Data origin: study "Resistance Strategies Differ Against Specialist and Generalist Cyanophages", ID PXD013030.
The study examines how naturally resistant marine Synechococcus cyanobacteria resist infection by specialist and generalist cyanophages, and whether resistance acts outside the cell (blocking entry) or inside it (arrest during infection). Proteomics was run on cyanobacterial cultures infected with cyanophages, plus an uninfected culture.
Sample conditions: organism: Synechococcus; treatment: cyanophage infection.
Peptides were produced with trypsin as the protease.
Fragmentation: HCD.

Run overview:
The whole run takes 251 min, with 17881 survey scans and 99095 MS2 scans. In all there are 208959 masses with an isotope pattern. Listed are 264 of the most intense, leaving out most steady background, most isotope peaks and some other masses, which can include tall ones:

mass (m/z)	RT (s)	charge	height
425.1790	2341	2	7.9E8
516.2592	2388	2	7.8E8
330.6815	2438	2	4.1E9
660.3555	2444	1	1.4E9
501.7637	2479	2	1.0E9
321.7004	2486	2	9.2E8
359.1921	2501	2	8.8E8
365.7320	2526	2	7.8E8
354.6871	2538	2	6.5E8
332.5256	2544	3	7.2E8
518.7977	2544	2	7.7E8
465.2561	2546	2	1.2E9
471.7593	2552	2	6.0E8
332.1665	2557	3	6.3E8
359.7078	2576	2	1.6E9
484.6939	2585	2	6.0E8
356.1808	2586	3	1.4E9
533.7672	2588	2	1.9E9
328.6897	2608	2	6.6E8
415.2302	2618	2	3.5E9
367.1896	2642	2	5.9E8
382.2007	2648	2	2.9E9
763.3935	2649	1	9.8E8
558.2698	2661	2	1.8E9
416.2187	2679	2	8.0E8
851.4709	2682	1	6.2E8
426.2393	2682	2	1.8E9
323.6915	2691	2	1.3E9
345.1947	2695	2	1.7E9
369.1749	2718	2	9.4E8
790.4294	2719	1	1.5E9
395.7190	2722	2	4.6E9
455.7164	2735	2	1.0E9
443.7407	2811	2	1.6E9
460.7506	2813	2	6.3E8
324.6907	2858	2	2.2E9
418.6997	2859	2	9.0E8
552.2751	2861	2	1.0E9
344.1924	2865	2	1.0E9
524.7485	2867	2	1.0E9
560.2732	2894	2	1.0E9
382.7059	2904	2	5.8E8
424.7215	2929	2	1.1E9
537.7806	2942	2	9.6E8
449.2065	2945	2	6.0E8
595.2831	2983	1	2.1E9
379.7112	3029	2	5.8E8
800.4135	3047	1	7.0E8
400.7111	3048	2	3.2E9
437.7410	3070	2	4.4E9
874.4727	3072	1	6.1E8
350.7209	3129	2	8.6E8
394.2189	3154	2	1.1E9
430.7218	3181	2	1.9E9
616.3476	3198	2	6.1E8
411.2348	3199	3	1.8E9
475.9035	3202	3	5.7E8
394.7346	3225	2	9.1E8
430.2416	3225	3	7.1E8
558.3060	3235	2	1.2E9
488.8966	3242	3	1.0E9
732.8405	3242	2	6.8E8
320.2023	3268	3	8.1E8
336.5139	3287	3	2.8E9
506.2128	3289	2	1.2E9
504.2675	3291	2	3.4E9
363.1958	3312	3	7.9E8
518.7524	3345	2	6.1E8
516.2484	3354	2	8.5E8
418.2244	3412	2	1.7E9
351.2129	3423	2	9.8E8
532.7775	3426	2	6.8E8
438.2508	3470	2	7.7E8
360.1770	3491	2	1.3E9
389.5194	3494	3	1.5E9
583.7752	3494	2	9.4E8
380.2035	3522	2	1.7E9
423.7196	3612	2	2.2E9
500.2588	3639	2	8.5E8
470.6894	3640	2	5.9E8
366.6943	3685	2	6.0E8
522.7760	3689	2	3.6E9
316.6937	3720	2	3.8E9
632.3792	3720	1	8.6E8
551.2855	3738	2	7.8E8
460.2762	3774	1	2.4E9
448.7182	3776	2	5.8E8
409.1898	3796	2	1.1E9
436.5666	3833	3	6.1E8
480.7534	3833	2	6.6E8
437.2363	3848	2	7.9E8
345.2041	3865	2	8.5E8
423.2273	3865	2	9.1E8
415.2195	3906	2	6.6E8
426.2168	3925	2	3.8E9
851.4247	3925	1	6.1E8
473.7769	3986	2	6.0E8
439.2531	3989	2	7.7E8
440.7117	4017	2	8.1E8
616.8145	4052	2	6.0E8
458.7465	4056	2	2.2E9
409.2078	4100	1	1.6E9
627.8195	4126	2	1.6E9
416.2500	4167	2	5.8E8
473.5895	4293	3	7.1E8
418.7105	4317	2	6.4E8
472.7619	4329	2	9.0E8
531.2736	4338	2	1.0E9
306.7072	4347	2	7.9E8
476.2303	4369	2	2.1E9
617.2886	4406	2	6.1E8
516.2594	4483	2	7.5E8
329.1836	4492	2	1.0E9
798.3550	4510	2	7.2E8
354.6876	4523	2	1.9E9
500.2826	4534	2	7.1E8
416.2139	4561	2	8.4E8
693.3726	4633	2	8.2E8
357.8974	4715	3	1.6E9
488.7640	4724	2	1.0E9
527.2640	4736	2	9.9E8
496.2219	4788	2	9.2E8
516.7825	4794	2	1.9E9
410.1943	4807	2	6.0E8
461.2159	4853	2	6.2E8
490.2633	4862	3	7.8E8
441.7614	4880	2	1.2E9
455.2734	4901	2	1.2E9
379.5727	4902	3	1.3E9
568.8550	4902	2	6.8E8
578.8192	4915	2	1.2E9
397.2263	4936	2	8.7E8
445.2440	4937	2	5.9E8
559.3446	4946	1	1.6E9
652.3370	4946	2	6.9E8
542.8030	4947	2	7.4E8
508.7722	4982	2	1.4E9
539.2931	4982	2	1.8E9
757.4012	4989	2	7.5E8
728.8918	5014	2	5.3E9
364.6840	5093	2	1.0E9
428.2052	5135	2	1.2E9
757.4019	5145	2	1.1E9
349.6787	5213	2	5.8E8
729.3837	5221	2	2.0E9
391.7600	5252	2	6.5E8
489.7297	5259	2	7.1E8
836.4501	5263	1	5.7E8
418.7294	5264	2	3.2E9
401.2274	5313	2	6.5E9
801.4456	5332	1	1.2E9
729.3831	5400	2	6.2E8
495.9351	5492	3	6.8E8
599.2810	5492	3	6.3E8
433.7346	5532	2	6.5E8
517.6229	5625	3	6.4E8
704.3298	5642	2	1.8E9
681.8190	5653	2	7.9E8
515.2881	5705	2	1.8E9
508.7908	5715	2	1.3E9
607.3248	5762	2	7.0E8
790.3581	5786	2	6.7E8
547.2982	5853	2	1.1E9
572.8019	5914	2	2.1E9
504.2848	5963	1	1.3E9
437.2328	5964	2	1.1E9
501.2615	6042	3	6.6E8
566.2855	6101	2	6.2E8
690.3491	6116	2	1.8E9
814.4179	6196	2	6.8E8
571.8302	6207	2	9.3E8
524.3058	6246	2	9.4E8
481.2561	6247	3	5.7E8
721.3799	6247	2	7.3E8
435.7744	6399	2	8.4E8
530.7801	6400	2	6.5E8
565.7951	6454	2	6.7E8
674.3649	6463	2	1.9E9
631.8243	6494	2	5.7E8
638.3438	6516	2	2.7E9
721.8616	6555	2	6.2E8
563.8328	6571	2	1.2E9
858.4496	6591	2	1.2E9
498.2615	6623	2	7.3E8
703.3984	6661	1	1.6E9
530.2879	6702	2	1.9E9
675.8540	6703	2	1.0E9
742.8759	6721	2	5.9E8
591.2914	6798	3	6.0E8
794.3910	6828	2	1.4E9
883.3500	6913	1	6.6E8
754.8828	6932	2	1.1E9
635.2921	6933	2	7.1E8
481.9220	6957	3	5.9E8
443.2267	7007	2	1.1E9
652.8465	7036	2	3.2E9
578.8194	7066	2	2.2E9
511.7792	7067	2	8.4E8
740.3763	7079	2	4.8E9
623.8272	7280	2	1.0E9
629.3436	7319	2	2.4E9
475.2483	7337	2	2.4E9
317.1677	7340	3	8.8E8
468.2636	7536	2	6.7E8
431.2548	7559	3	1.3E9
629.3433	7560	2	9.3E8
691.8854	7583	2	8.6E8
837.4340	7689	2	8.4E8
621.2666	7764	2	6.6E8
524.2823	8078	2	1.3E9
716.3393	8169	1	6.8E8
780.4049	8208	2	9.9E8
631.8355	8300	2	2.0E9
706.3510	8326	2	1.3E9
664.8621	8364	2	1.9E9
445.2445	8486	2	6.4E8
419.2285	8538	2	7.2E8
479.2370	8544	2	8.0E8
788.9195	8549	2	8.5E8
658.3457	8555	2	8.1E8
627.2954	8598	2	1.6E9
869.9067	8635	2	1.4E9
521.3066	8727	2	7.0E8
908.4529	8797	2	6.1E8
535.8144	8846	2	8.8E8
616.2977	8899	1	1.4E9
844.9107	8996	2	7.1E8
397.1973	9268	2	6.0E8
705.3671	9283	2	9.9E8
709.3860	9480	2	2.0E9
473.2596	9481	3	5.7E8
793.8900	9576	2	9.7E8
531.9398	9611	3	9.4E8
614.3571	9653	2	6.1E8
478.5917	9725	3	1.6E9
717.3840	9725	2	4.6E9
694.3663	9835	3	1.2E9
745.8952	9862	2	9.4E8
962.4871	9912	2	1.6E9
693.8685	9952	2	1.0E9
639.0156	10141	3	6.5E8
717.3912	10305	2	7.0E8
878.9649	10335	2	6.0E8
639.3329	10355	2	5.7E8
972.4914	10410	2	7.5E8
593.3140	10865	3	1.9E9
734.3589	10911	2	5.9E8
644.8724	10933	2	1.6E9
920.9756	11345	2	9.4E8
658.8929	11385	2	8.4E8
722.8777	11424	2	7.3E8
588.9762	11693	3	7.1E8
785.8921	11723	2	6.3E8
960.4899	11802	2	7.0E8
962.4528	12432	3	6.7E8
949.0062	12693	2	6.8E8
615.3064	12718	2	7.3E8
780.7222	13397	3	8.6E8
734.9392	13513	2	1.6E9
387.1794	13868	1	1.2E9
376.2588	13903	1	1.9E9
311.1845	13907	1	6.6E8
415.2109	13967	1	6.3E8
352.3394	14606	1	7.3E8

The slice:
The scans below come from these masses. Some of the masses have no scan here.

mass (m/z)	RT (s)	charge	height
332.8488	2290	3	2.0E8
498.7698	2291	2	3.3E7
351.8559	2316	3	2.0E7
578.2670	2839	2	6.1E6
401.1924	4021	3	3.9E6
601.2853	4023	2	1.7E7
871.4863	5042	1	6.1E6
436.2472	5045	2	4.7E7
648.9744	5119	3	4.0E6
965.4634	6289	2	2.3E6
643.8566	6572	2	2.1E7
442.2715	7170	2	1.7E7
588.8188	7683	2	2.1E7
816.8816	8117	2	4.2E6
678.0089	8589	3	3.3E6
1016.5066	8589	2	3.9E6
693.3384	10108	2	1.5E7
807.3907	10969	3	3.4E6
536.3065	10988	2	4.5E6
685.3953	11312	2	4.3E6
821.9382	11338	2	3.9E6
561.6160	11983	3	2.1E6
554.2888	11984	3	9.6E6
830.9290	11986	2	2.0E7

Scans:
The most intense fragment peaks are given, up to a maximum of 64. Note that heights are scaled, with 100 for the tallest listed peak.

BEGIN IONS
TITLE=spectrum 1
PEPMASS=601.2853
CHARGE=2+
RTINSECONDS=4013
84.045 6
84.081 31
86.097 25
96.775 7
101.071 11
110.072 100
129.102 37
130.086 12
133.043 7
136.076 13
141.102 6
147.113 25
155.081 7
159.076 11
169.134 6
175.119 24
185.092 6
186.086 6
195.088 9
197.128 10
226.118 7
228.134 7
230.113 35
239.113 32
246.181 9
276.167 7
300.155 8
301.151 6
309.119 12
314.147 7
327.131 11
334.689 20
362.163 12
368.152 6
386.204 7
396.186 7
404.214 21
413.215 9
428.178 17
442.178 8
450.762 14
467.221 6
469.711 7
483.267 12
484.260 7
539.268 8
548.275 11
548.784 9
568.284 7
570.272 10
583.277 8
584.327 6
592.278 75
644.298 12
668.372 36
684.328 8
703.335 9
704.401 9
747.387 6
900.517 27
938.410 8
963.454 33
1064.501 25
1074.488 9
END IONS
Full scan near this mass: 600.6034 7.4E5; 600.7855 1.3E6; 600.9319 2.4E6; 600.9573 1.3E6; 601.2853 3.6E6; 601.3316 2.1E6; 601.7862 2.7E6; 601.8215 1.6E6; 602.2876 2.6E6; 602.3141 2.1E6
Assignment: HTSEIEQMAR (firm, 99%)
Explained peaks: imm E-H2O 84.05; imm L/I 86.10; imm Q 101.07; imm H 110.07; y1+ 175.12; b2+ 239.11; p-H2O++ 592.28; y6+ 747.39; b8-H2O+ 938.41; y8+ 963.45; y9+ 1064.50

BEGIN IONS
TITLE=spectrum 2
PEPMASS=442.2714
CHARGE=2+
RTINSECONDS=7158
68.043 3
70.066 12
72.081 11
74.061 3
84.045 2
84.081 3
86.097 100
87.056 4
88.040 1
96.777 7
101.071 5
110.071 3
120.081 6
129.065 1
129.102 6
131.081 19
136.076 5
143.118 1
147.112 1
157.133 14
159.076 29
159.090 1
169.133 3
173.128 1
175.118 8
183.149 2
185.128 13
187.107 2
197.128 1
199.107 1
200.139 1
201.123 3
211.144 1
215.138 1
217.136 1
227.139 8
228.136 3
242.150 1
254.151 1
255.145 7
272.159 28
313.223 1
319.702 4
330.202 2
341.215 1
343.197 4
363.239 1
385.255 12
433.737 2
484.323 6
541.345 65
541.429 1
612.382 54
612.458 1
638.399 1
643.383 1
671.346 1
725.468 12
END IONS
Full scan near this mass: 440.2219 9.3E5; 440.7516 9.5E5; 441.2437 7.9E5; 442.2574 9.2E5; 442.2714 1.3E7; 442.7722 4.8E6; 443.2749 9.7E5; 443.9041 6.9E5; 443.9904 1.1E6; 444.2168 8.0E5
Assignment: SALAGVLPR (firm, 99%)
Explained peaks: imm P 70.07; imm V 72.08; imm L/I 86.10; int. AG-CO 101.07; int. AG 129.07; a2+ 131.08; int. AL-CO 157.13; b2+ 159.08; y1+ 175.12; int. LP-CO 183.15; int. AL 185.13; int. LP 211.14; int. AGV 228.14; int. LAG 242.15; b3-H2O+ 254.15; y2-NH3+ 255.15; b3+ 272.16; int. LAGV 341.22; b4+ 343.20; y7++ 363.24; y3+ 385.26; y4+ 484.32; y5+ 541.35; y7+ 725.47

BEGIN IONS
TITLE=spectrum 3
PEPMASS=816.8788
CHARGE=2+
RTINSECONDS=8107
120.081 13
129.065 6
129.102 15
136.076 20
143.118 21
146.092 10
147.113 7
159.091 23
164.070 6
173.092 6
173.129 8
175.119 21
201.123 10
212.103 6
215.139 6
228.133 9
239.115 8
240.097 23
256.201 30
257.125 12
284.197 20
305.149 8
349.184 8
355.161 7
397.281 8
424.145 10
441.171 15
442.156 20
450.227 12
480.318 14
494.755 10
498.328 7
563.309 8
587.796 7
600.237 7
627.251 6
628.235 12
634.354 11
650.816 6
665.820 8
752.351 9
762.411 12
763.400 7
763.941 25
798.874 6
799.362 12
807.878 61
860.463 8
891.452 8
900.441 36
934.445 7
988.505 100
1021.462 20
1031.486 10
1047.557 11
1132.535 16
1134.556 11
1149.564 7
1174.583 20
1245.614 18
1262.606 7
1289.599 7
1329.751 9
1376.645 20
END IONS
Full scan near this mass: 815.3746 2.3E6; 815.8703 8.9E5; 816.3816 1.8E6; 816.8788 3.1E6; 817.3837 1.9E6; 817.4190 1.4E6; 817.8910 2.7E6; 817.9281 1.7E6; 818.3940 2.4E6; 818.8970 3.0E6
Assignment: QQSDWPEQALTSSR (good, 90%)
Explained peaks: imm W 159.09; y1+ 175.12; int. LT 215.14; b2-H2O+ 239.12; b2-NH3+ 240.10; b2+ 257.13; y3+ 349.18; int. PEQ 355.16; b4-H2O+ 441.17; b4-NH3+ 442.16; y4+ 450.23; y9++ 494.76; y5+ 563.31; y10++ 587.80; b5-H2O+ 627.25; b5-NH3+ 628.24; y6+ 634.35; y7+ 762.41; p-H2O++ 807.88; y8+ 891.45; y9+ 988.51; y10+ 1174.58; y11+ 1289.60; y12+ 1376.65

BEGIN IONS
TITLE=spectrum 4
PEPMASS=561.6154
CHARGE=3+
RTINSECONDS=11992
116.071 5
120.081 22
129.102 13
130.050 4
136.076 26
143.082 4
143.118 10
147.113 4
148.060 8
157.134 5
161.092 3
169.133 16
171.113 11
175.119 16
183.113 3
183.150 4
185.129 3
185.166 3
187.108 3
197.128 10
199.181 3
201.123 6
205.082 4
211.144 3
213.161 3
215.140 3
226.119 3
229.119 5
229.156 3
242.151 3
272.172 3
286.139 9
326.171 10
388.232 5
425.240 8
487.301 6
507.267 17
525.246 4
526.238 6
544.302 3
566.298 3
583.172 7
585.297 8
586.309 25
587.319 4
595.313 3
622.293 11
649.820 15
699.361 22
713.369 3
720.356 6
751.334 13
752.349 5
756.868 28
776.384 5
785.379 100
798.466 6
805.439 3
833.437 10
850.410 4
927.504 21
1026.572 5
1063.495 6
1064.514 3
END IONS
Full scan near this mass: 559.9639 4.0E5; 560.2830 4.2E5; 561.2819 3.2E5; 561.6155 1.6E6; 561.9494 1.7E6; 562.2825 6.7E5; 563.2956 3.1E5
Assignment: IGDVEALLVEDGFQR with a sodium ion in place of a proton (+21.982 Da) (unlocalised) (good, 90%)
Explained peaks: imm F 120.08; a2+ 143.12; int. AL-CO 157.13; b2+ 171.11; y1+ 175.12; int. AL 185.13; int. LV-CO 185.17; int. VE-CO 201.12; int. LV 213.16; int. VE 229.12; b3+ 286.14; y4+ 507.27; y5+ 622.29; y11++ 649.82; y12++ 699.36; b7+ 720.36; y6+ 751.33; y13++ 756.87; y14++ 785.38; a8+ 805.44; b8+ 833.44; y7+ 850.41

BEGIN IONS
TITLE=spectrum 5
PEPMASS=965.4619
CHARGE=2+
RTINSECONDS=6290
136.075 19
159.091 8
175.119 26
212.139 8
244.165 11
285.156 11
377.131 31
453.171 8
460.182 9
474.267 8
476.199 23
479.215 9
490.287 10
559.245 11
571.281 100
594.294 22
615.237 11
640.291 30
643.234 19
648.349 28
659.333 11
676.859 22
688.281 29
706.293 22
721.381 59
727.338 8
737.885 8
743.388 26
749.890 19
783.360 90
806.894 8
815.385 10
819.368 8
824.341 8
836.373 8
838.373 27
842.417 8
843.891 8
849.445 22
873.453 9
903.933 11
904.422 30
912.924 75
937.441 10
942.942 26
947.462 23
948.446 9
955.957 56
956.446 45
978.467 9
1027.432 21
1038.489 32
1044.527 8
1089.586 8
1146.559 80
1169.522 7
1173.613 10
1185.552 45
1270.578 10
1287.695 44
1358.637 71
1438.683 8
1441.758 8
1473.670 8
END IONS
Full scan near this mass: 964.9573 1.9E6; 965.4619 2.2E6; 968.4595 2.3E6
Assignment: LGERDPDSGELTPAGMQR as its M+1 isotope (firm, 99%)
Explained peaks: y1+ 175.12; b5+ 571.28; y6+ 659.33; b7+ 783.36; y15++ 815.39; y8+ 873.45; p-H2O++ 955.96; p-NH3++ 956.45; y11+ 1146.56; b11+ 1169.52; b12+ 1270.58; y13+ 1358.64; b14+ 1438.68; y14+ 1473.67

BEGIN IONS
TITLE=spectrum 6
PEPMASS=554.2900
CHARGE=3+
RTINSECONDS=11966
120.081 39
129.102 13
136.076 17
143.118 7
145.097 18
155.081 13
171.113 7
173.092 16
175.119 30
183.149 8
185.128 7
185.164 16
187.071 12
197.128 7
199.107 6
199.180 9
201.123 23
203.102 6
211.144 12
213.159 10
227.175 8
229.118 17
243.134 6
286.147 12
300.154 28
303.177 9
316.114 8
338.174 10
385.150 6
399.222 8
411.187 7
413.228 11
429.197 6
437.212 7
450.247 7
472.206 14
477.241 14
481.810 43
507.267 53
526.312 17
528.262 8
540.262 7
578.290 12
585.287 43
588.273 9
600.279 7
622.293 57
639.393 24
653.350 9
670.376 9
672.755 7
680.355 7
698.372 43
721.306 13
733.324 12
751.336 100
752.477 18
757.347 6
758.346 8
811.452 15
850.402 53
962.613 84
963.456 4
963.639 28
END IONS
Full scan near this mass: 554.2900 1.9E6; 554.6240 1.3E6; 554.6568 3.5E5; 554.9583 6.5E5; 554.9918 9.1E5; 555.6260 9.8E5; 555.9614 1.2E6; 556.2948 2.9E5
Against scan 4, the neutral mass is about 21.98 Da lighter. Shared peaks include that scan's b2+, y1+, y4+, y5+, y6+ and y7+. Moved by the same mass: that scan's b7+ to 698.37, b8+ to 811.45.
Assignment: IGDVEALLVEDGFQR (firm, 99%)
Explained peaks: imm F 120.08; a2+ 143.12; b2+ 171.11; y1+ 175.12; int. AL 185.13; int. LV-CO 185.16; int. LL-CO 199.18; int. VE-CO 201.12; int. LV 213.16; int. LL 227.18; int. VE 229.12; y2-NH3+ 286.15; int. VEA 300.15; y2+ 303.18; y3+ 450.25; y4+ 507.27; b6+ 585.29; y5+ 622.29; a7+ 670.38; b7-H2O+ 680.36; b7+ 698.37; y6-H2O+ 733.32; y6+ 751.34; b8+ 811.45; y7+ 850.40

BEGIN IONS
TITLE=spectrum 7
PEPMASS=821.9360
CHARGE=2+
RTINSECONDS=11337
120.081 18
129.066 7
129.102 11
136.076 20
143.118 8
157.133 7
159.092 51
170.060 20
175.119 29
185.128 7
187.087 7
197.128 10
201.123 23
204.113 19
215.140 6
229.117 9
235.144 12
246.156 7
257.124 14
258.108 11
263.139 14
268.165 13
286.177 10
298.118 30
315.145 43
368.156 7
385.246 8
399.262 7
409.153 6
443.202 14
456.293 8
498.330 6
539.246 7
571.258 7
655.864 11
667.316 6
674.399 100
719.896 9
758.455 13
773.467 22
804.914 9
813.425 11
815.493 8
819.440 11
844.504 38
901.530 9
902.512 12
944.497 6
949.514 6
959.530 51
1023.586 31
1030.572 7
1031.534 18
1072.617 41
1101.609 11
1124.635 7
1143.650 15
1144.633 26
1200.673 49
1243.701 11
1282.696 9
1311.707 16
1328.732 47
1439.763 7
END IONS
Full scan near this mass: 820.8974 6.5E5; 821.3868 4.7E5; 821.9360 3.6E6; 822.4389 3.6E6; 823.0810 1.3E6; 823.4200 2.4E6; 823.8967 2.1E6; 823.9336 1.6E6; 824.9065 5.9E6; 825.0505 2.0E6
Assignment: WQQGALDAVPAFIAR (firm, 99%)
Explained peaks: imm F 120.08; int. GA 129.07; int. AL-CO 157.13; imm W 159.09; y1+ 175.12; int. AL 185.13; int. VP 197.13; int. LD-CO 201.12; int. LD 229.12; y2+ 246.16; int. QQ 257.12; int. AVP 268.17; b2-NH3+ 298.12; b2+ 315.15; b3+ 443.20; b5+ 571.26; y13-H2O++ 655.86; b6-NH3+ 667.32; y6+ 674.40; y14-H2O++ 719.90; y7+ 773.47; p-NH3++ 813.43; y8+ 844.50; y9+ 959.53; y10+ 1072.62; y11+ 1143.65; y12+ 1200.67; y13-NH3+ 1311.71; y13+ 1328.73; y14-NH3+ 1439.76

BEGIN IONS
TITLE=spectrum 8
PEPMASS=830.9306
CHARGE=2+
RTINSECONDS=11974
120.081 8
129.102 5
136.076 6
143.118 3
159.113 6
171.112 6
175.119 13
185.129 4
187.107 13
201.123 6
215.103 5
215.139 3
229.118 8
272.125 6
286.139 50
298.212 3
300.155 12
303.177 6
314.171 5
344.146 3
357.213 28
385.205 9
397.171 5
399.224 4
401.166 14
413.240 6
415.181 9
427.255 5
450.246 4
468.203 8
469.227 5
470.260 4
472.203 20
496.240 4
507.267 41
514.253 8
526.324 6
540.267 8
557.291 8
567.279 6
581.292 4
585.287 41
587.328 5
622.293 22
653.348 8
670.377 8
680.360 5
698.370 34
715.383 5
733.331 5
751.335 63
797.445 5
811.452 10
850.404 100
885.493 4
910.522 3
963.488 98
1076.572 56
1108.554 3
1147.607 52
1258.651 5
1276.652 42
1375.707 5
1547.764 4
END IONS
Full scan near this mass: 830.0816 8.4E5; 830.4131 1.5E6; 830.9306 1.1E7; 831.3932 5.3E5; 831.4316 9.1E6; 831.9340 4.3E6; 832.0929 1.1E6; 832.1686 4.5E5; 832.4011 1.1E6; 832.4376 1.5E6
Same neutral mass as scan 6, in a different charge state and at about the same time. Shared peaks include scan 6's b8+, y1+, y2+, y3+, y4+, y5+, y6+ and y7+.
Assignment: IGDVEALLVEDGFQR (firm, 99%)
Explained peaks: imm F 120.08; a2+ 143.12; b2+ 171.11; y1+ 175.12; int. AL 185.13; int. DV-CO 187.11; int. VE-CO 201.12; int. DV 215.10; int. VE 229.12; int. GDV 272.13; b3+ 286.14; int. ALL 298.21; int. VEA 300.16; y2+ 303.18; int. EAL 314.17; int. DVE 344.15; a4+ 357.21; b4+ 385.21; int. GDVE 401.17; int. VEAL 413.24; int. DVEA 415.18; int. EALL 427.26; y3+ 450.25; b5-H2O+ 496.24; y4+ 507.27; b5+ 514.25; a6+ 557.29; b6-H2O+ 567.28; b6+ 585.29; y5+ 622.29; a7+ 670.38; b7-H2O+ 680.36; b7+ 698.37; y6-H2O+ 733.33; y6+ 751.34; b8+ 811.45; y7+ 850.40; b9+ 910.52; y8+ 963.49; y9+ 1076.57; y10+ 1147.61; y11-H2O+ 1258.65; y11+ 1276.65; y12+ 1375.71; y14+ 1547.76

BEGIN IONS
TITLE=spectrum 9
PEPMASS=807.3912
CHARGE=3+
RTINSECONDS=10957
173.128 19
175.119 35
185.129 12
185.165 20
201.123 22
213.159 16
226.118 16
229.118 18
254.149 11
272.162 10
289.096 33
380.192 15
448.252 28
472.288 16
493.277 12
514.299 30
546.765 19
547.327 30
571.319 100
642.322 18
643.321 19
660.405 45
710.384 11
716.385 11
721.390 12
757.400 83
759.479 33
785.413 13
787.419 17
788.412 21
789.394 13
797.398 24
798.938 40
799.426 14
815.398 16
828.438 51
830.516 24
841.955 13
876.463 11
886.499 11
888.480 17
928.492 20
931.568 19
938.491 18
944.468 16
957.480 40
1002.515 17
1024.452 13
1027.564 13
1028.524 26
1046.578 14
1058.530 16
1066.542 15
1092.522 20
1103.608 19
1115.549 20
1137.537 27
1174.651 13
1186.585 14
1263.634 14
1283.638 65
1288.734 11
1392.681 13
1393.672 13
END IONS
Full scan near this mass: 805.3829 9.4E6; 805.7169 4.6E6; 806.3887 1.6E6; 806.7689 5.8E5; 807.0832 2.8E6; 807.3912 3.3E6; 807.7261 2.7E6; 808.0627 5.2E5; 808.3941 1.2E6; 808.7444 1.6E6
Assignment: GAC(+57.02)QEVIEHLPASAEAWGPLER (firm, 99%)
Explained peaks: y1+ 175.12; int. VI-CO 185.17; int. EV-CO 201.12; int. VI 213.16; int. EV 229.12; b3+ 289.10; int. IEH 380.19; int. IEHL 493.28; y4+ 514.30; y5+ 571.32; y12++ 642.32; y6+ 757.40; y7+ 828.44; y8+ 957.48; y18++ 1002.52; b9+ 1024.45; y9+ 1028.52; y19++ 1066.54; y10+ 1115.55; b10+ 1137.54; y11+ 1186.59; y12+ 1283.64

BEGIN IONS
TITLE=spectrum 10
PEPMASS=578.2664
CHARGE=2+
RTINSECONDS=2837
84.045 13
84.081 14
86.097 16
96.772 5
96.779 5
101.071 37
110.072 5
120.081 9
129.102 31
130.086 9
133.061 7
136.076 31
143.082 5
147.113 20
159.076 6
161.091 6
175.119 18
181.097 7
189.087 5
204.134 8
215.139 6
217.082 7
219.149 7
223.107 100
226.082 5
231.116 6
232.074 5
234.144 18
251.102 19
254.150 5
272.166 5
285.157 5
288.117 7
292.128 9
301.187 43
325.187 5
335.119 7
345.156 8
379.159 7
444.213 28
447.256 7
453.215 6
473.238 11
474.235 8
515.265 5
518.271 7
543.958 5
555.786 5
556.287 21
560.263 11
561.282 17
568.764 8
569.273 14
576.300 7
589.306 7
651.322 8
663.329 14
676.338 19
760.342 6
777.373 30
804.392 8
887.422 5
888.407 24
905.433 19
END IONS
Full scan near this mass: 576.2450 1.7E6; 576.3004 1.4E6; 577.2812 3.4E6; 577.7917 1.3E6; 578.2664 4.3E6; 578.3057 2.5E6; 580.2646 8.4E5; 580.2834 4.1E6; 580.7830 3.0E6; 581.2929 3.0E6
Assignment: SYQNSENVSK (firm, 99%)
Explained peaks: imm E-H2O 84.05; imm K-NH3 84.08; imm Q 101.07; y1-H2O+ 129.10; y1-NH3+ 130.09; imm Y 136.08; y1+ 147.11; int. SE-CO 189.09; int. SE 217.08; a2+ 223.11; y2+ 234.14; b2+ 251.10; int. YQ 292.13; b3+ 379.16; y8-H2O++ 444.21; y4+ 447.26; y8++ 453.22; y5+ 576.30; y6+ 663.33; y7-NH3+ 760.34; y7+ 777.37; y8-H2O+ 887.42; y8-NH3+ 888.41; y8+ 905.43

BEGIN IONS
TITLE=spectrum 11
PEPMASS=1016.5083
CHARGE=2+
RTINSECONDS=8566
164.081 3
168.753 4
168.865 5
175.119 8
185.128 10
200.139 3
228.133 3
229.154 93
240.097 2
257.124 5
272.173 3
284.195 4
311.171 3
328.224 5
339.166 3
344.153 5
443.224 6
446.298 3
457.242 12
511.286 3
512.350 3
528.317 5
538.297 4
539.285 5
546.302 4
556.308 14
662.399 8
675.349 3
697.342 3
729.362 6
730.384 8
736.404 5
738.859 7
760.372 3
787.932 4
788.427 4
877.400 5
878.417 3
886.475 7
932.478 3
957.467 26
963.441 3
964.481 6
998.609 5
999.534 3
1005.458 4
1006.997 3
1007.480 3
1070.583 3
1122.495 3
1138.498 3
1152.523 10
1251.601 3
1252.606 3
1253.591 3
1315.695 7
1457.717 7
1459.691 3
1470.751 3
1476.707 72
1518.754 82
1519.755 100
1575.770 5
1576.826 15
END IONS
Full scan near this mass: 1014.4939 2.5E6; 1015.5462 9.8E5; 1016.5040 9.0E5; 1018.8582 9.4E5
Assignment: LSQQVPQVFQSEDSGNIR (good, 90%)
Explained peaks: y1+ 175.12; b3-H2O+ 311.17; int. SQQV 443.22; b4+ 457.24; a5+ 528.32; b5-H2O+ 538.30; b5-NH3+ 539.29; y5+ 546.30; b5+ 556.31; y13++ 738.86; y8+ 877.40; y9+ 1005.46; y10+ 1152.52; y11+ 1251.60; y11+ isotope 1252.61; y13-NH3+ 1459.69; y13+ 1476.71; y14+ 1575.77

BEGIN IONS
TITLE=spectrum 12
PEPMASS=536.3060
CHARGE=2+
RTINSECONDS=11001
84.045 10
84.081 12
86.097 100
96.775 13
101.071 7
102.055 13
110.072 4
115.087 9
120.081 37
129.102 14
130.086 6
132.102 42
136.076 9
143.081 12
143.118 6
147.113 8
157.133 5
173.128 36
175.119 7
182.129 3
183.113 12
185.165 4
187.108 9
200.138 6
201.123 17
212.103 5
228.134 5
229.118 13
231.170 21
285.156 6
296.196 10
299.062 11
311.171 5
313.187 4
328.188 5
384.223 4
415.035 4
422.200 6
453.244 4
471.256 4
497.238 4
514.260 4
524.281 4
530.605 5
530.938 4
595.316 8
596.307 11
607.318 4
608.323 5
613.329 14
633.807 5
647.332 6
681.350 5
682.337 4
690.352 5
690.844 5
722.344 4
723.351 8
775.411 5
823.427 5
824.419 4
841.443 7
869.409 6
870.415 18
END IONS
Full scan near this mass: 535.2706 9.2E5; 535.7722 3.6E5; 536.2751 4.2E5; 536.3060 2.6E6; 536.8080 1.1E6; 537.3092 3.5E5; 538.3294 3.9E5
Assignment: AASVANVVEVL (firm, 99%)
Explained peaks: imm E-H2O 84.05; imm L/I 86.10; imm E 102.06; a2+ 115.09; y1+ 132.10; b2+ 143.08; b3-H2O+ 212.10; y2+ 231.17; int. VAN 285.16; b4-H2O+ 311.17; int. NVV 313.19; int. VVE 328.19; int. VANV 384.22; b6-NH3+ 497.24; b6+ 514.26; b7-H2O+ 595.32; b7-NH3+ 596.31; b7+ 613.33; b9-H2O+ 823.43; b9-NH3+ 824.42; b9+ 841.44

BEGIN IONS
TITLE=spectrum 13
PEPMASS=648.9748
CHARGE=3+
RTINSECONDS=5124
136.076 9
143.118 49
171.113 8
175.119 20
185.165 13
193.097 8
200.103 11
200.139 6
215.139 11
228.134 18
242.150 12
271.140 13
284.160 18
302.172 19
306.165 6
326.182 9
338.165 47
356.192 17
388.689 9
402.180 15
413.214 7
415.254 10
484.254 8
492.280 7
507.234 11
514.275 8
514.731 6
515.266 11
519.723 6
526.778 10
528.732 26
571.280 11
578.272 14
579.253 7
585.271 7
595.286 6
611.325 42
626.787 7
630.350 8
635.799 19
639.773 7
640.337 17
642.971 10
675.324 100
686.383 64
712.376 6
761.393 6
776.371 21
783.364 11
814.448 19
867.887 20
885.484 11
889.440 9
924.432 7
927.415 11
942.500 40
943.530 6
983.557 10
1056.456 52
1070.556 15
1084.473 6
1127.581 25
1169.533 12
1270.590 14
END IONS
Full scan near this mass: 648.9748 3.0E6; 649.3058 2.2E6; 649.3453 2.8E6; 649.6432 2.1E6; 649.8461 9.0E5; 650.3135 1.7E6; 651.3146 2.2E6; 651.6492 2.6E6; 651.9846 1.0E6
Assignment: LGERDPDSGELTPAGM(+15.99)QR (firm, 99%)
Explained peaks: a2+ 143.12; b2+ 171.11; y1+ 175.12; int. LT 215.14; y6-CH4SO++ 306.17; y6++ 338.17; y7++ 388.69; y4+ 507.23; y5-CH4SO+ 514.28; b10-H2O++ 519.72; b10++ 528.73; b5+ 571.28; y5+ 578.27; b11++ 585.27; y6-CH4SO+ 611.33; b12-H2O++ 626.79; b12++ 635.80; p-H2O+++ 642.97; y6+ 675.32; y7-CH4SO+ 712.38; y7+ 776.37; b7+ 783.36; b9+ 927.42; b10+ 1056.46; b11+ 1169.53; b12+ 1270.59

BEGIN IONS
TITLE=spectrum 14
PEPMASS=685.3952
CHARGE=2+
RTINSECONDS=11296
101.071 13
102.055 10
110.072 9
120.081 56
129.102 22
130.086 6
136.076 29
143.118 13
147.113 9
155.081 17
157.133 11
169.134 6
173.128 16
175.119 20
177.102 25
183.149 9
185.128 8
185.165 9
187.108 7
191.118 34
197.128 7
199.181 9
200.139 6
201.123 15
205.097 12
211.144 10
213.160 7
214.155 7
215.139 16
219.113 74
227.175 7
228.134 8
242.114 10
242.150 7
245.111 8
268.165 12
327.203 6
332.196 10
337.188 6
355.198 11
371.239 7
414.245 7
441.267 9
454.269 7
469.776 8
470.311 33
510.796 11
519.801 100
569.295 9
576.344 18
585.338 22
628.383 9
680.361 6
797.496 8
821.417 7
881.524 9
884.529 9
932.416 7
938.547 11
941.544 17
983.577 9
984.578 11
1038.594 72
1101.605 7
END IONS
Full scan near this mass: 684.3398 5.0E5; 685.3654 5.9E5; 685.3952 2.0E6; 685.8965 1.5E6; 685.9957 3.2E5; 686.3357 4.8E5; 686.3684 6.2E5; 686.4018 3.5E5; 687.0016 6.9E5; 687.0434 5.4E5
Assignment: AFLPGSLVDVRPV (firm, 99%)
Explained peaks: imm F 120.08; int. PG 155.08; int. SL-CO 173.13; int. LP-CO 183.15; int. LV-CO 185.17; a2+ 191.12; y2-H2O+ 197.13; int. SL 201.12; int. LP 211.14; int. LV 213.16; y2+ 215.14; b2+ 219.11; int. PGS 242.11; int. LPG 268.17; b3+ 332.20; int. LPGS 355.20; y3+ 371.24; int. PGSLV 454.27; y4+ 470.31; y10-H2O++ 510.80; y10++ 519.80; int. PGSLVD 569.30; y11++ 576.34; y5+ 585.34; y7+ 797.50; y8+ 884.53; y9+ 941.54; y10+ 1038.59

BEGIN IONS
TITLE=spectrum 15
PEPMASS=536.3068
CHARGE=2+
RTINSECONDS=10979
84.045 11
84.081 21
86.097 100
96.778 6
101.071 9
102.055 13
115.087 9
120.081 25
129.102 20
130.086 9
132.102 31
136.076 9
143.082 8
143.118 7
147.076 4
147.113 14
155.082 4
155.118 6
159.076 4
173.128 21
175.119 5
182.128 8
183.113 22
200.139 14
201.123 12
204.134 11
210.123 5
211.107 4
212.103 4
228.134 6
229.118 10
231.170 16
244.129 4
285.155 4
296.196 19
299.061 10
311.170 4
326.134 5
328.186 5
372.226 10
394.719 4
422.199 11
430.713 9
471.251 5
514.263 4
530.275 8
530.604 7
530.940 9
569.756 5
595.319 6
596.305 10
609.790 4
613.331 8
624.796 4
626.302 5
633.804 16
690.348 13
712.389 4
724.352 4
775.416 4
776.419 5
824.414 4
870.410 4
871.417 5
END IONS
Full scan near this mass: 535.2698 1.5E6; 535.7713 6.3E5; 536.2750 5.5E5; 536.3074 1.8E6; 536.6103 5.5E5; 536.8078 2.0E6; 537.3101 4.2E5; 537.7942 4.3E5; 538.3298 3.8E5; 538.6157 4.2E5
Same precursor as scan 12 and at about the same time. The peaks in common include scan 12's b2+, b6+, b7+, y1+ and y2+.
Assignment: AASVANVVEVL (firm, 99%)
Explained peaks: imm E-H2O 84.05; imm L/I 86.10; imm E 102.06; a2+ 115.09; y1+ 132.10; b2+ 143.08; b3-H2O+ 212.10; y2+ 231.17; int. VAN 285.16; b4-H2O+ 311.17; int. VVE 328.19; b6+ 514.26; b7-H2O+ 595.32; b7-NH3+ 596.31; b7+ 613.33; b9-NH3+ 824.41

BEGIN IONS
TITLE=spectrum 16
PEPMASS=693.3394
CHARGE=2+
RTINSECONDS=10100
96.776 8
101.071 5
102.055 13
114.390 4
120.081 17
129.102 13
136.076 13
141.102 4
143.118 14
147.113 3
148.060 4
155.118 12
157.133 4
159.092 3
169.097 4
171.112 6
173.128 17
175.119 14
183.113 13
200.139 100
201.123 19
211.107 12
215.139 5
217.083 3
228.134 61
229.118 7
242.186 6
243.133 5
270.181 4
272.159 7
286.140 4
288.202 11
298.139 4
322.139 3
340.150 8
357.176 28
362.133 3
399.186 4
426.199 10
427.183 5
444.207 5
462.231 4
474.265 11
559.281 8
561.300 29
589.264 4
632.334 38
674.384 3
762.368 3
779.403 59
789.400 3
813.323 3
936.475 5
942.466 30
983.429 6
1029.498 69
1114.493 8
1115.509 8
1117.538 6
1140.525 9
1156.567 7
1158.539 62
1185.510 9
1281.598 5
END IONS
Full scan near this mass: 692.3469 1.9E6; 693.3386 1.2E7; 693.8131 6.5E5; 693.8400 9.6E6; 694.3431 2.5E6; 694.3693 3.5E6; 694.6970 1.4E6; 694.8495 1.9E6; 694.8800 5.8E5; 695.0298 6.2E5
Assignment: NLESYFASGELR (firm, 99%)
Explained peaks: imm E 102.06; imm F 120.08; imm Y 136.08; y1+ 175.12; a2+ 200.14; b2-NH3+ 211.11; int. LE-CO 215.14; int. ES 217.08; b2+ 228.13; int. LE 243.13; y2+ 288.20; b3-NH3+ 340.15; b3+ 357.18; b4-H2O+ 426.20; b4-NH3+ 427.18; b4+ 444.21; y4+ 474.27; y5+ 561.30; b5-H2O+ 589.26; y6+ 632.33; y7+ 779.40; y8+ 942.47; y9+ 1029.50; y10-H2O+ 1140.53; y10+ 1158.54

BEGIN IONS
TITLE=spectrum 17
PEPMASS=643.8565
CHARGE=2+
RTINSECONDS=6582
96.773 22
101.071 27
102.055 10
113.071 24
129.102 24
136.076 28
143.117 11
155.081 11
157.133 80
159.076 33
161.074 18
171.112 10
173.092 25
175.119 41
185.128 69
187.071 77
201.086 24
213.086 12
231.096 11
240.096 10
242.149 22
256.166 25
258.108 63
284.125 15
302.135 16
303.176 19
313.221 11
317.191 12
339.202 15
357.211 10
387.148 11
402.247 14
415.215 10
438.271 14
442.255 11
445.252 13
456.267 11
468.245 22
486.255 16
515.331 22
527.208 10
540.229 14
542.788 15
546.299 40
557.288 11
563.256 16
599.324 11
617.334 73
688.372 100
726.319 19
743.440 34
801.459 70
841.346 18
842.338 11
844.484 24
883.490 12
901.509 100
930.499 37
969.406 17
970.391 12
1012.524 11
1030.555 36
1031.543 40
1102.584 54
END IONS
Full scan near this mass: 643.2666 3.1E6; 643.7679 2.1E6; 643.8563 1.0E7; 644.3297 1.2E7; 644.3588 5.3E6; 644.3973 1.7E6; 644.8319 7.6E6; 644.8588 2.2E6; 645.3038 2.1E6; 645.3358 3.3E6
Assignment: not identified
Part of the spectrum fits: DAAEGTVELVQR, 2+, precursor 644.33. Ions: y1+ 175.12; b2+ 187.07; b3+ 258.11; y2+ 303.18; b4+ 387.15; y3+ 402.25; y4+ 515.33; y6+ 743.44; y7+ 844.48; y8+ 901.51; y9+ 1030.56

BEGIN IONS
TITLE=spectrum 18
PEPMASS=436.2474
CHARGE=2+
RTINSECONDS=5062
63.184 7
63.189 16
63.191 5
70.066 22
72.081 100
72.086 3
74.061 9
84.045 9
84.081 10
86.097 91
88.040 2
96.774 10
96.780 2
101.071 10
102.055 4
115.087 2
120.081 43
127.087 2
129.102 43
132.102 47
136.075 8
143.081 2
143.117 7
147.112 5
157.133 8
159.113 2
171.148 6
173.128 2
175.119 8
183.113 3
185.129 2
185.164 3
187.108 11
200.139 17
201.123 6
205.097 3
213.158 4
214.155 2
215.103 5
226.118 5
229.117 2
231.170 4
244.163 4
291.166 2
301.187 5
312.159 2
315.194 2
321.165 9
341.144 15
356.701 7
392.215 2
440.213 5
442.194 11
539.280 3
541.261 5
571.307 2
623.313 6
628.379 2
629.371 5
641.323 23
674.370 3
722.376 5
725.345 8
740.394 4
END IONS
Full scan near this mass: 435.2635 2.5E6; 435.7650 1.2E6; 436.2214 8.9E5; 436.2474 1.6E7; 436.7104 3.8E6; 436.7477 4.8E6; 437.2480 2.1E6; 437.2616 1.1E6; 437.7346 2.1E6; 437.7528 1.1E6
Assignment: AKTPQDVL (good, 85%)
Explained peaks: imm P 70.07; imm V 72.08; imm T 74.06; imm Q-NH3 84.05; imm K-NH3 84.08; imm L/I 86.10; imm D 88.04; imm Q 101.07; y1+ 132.10; b2-NH3+ 183.11; int. DV-CO 187.11; b2+ 200.14; y2-H2O+ 213.16; int. DV 215.10; int. PQ 226.12; y2+ 231.17; b3+ 301.19; b6-H2O++ 312.16; b6++ 321.17; int. PQD 341.14; y7-NH3++ 392.22; int. PQDV 440.21; int. TPQD 442.19; y5+ 571.31; b6-H2O+ 623.31; b6+ 641.32; b7-H2O+ 722.38; b7+ 740.39

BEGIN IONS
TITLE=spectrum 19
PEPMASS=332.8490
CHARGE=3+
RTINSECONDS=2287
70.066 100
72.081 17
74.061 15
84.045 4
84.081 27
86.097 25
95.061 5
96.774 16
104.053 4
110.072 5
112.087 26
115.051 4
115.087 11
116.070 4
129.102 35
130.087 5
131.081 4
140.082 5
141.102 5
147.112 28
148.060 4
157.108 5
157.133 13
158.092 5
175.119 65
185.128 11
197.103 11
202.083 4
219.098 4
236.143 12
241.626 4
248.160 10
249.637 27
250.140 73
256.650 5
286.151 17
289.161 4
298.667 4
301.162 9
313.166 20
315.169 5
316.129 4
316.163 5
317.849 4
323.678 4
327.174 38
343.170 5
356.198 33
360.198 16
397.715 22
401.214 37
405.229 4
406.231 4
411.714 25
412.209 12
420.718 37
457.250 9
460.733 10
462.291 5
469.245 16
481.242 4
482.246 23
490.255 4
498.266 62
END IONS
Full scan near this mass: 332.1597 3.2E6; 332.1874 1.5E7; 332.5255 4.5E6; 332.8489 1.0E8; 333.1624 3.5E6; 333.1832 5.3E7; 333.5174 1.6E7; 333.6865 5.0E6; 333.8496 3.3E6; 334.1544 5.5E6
Assignment: REGRPPER (firm, 99%)
Explained peaks: imm P 70.07; imm E-H2O 84.05; imm R-NH3 112.09; y1-H2O+ 157.11; y1-NH3+ 158.09; y1+ 175.12; b4-NH3++ 241.63; y4++ 249.64; b4++ 250.14; b2+ 286.15; b5++ 298.67; p-NH3+++ 327.17; b3+ 343.17; y6++ 356.20; y3+ 401.21; b7++ 411.71; y7-NH3++ 412.21; y7++ 420.72; y4-NH3+ 481.24; b4-NH3+ 482.25; y4+ 498.27

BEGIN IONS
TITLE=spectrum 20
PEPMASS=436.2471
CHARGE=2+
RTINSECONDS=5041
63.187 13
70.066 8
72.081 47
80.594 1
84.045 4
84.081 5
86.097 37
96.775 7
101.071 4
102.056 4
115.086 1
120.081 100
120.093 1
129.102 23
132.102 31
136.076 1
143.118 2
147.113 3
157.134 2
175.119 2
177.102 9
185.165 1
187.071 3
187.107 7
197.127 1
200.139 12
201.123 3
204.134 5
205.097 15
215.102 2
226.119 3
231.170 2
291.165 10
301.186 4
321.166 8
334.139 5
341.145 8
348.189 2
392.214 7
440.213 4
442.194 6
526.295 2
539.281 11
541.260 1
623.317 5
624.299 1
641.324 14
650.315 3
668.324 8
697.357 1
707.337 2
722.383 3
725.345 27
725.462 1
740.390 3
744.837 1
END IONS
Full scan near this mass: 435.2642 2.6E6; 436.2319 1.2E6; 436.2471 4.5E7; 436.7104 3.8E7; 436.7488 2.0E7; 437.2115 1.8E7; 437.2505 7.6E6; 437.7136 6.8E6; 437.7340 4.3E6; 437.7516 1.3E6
The same precursor as scan 18 and at about the same time. The peaks in common include that scan's b2+, b3+, b6+, b6++, b7+, y1+ and y2+.
Assignment: AKTPQDVL (good, 95%)
Explained peaks: imm P 70.07; imm V 72.08; imm Q-NH3 84.05; imm K-NH3 84.08; imm L/I 86.10; imm Q 101.07; y1+ 132.10; b2+ 200.14; y2+ 231.17; b3+ 301.19; b6++ 321.17; int. PQD 341.15; y7-NH3++ 392.21; int. PQDV 440.21; int. TPQD 442.19; b5+ 526.30; b6-H2O+ 623.32; b6-NH3+ 624.30; b6+ 641.32; b7-H2O+ 722.38; b7+ 740.39

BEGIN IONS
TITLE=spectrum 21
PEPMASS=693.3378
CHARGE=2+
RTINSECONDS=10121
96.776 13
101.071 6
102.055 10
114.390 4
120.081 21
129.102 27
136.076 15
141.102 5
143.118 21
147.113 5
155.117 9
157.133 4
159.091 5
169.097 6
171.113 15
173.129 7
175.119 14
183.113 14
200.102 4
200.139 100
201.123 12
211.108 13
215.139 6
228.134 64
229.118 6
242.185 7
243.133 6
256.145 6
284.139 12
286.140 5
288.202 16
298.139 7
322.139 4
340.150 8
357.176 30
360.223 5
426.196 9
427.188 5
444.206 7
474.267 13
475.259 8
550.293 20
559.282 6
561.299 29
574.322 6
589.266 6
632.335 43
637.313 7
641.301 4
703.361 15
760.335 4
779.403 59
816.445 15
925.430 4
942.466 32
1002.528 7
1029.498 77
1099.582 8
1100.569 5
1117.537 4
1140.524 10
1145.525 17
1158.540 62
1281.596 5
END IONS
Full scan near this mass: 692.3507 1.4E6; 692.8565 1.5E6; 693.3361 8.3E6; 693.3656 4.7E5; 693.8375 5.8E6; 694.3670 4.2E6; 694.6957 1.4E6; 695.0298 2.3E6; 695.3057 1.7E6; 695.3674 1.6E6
The same precursor as scan 16 and at about the same time. The peaks in common include scan 16's y2+, y4+, y5+, y6+, y7+, y8+, y9+ and y10+.
Assignment: NLESYFASGELR (firm, 99%)
Explained peaks: imm E 102.06; imm F 120.08; imm Y 136.08; y1+ 175.12; a2+ 200.14; b2-NH3+ 211.11; int. LE-CO 215.14; b2+ 228.13; int. LE 243.13; y2+ 288.20; b3-NH3+ 340.15; b3+ 357.18; b4-H2O+ 426.20; b4+ 444.21; y4+ 474.27; y5+ 561.30; b5-H2O+ 589.27; y6+ 632.34; y7+ 779.40; y8+ 942.47; y9+ 1029.50; y10-H2O+ 1140.52; y10+ 1158.54

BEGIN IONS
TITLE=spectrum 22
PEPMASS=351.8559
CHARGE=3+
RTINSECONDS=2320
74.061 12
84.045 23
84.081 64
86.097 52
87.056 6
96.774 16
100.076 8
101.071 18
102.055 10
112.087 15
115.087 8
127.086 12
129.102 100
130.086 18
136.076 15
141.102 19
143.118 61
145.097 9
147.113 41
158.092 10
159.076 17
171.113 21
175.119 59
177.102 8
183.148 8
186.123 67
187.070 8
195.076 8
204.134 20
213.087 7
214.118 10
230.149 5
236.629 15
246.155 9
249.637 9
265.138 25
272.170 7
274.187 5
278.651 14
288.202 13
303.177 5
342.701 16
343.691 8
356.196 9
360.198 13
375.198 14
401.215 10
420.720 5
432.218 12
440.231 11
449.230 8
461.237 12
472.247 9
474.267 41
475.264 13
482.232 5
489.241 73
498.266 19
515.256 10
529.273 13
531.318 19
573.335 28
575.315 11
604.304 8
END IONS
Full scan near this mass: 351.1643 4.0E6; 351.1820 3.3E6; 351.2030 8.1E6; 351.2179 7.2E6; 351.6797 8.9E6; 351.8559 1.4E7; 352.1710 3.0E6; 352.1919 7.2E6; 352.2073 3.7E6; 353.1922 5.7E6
Assignment: (+57.02)-REGRPPER (speculative, 30%); alternatively RE(+57.02)GRPPER (speculative, 10%)
Explained peaks (top candidate): imm E-H2O 84.05; imm E 102.06; imm R-NH3 112.09; y1-NH3+ 158.09; y1+ 175.12; y4++ 249.64; b4++ 278.65; y6++ 356.20; y3+ 401.22; y7++ 420.72; y4+ 498.27

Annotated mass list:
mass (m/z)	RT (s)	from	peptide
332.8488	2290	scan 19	REGRPPER
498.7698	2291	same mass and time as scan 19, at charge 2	REGRPPER
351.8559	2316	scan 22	(+57.02)-REGRPPER (only a guess)
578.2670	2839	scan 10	SYQNSENVSK
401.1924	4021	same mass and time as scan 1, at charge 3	HTSEIEQMAR
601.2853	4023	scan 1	HTSEIEQMAR
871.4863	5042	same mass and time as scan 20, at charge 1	AKTPQDVL
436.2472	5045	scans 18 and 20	AKTPQDVL
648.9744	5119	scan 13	LGERDPDSGELTPAGM(+15.99)QR
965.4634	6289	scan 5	LGERDPDSGELTPAGMQR as its M+1 isotope
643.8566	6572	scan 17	unassigned
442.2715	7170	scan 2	SALAGVLPR
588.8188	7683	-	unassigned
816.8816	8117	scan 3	QQSDWPEQALTSSR
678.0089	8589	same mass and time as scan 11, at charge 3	LSQQVPQVFQSEDSGNIR
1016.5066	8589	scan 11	LSQQVPQVFQSEDSGNIR
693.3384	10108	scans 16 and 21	NLESYFASGELR
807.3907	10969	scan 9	GAC(+57.02)QEVIEHLPASAEAWGPLER
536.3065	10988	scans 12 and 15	AASVANVVEVL
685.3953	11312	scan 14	AFLPGSLVDVRPV
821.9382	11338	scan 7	WQQGALDAVPAFIAR
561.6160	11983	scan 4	IGDVEALLVEDGFQR, carrying a sodium ion in place of a proton (+21.982 Da) at an undetermined site
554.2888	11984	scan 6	IGDVEALLVEDGFQR
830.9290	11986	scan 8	IGDVEALLVEDGFQR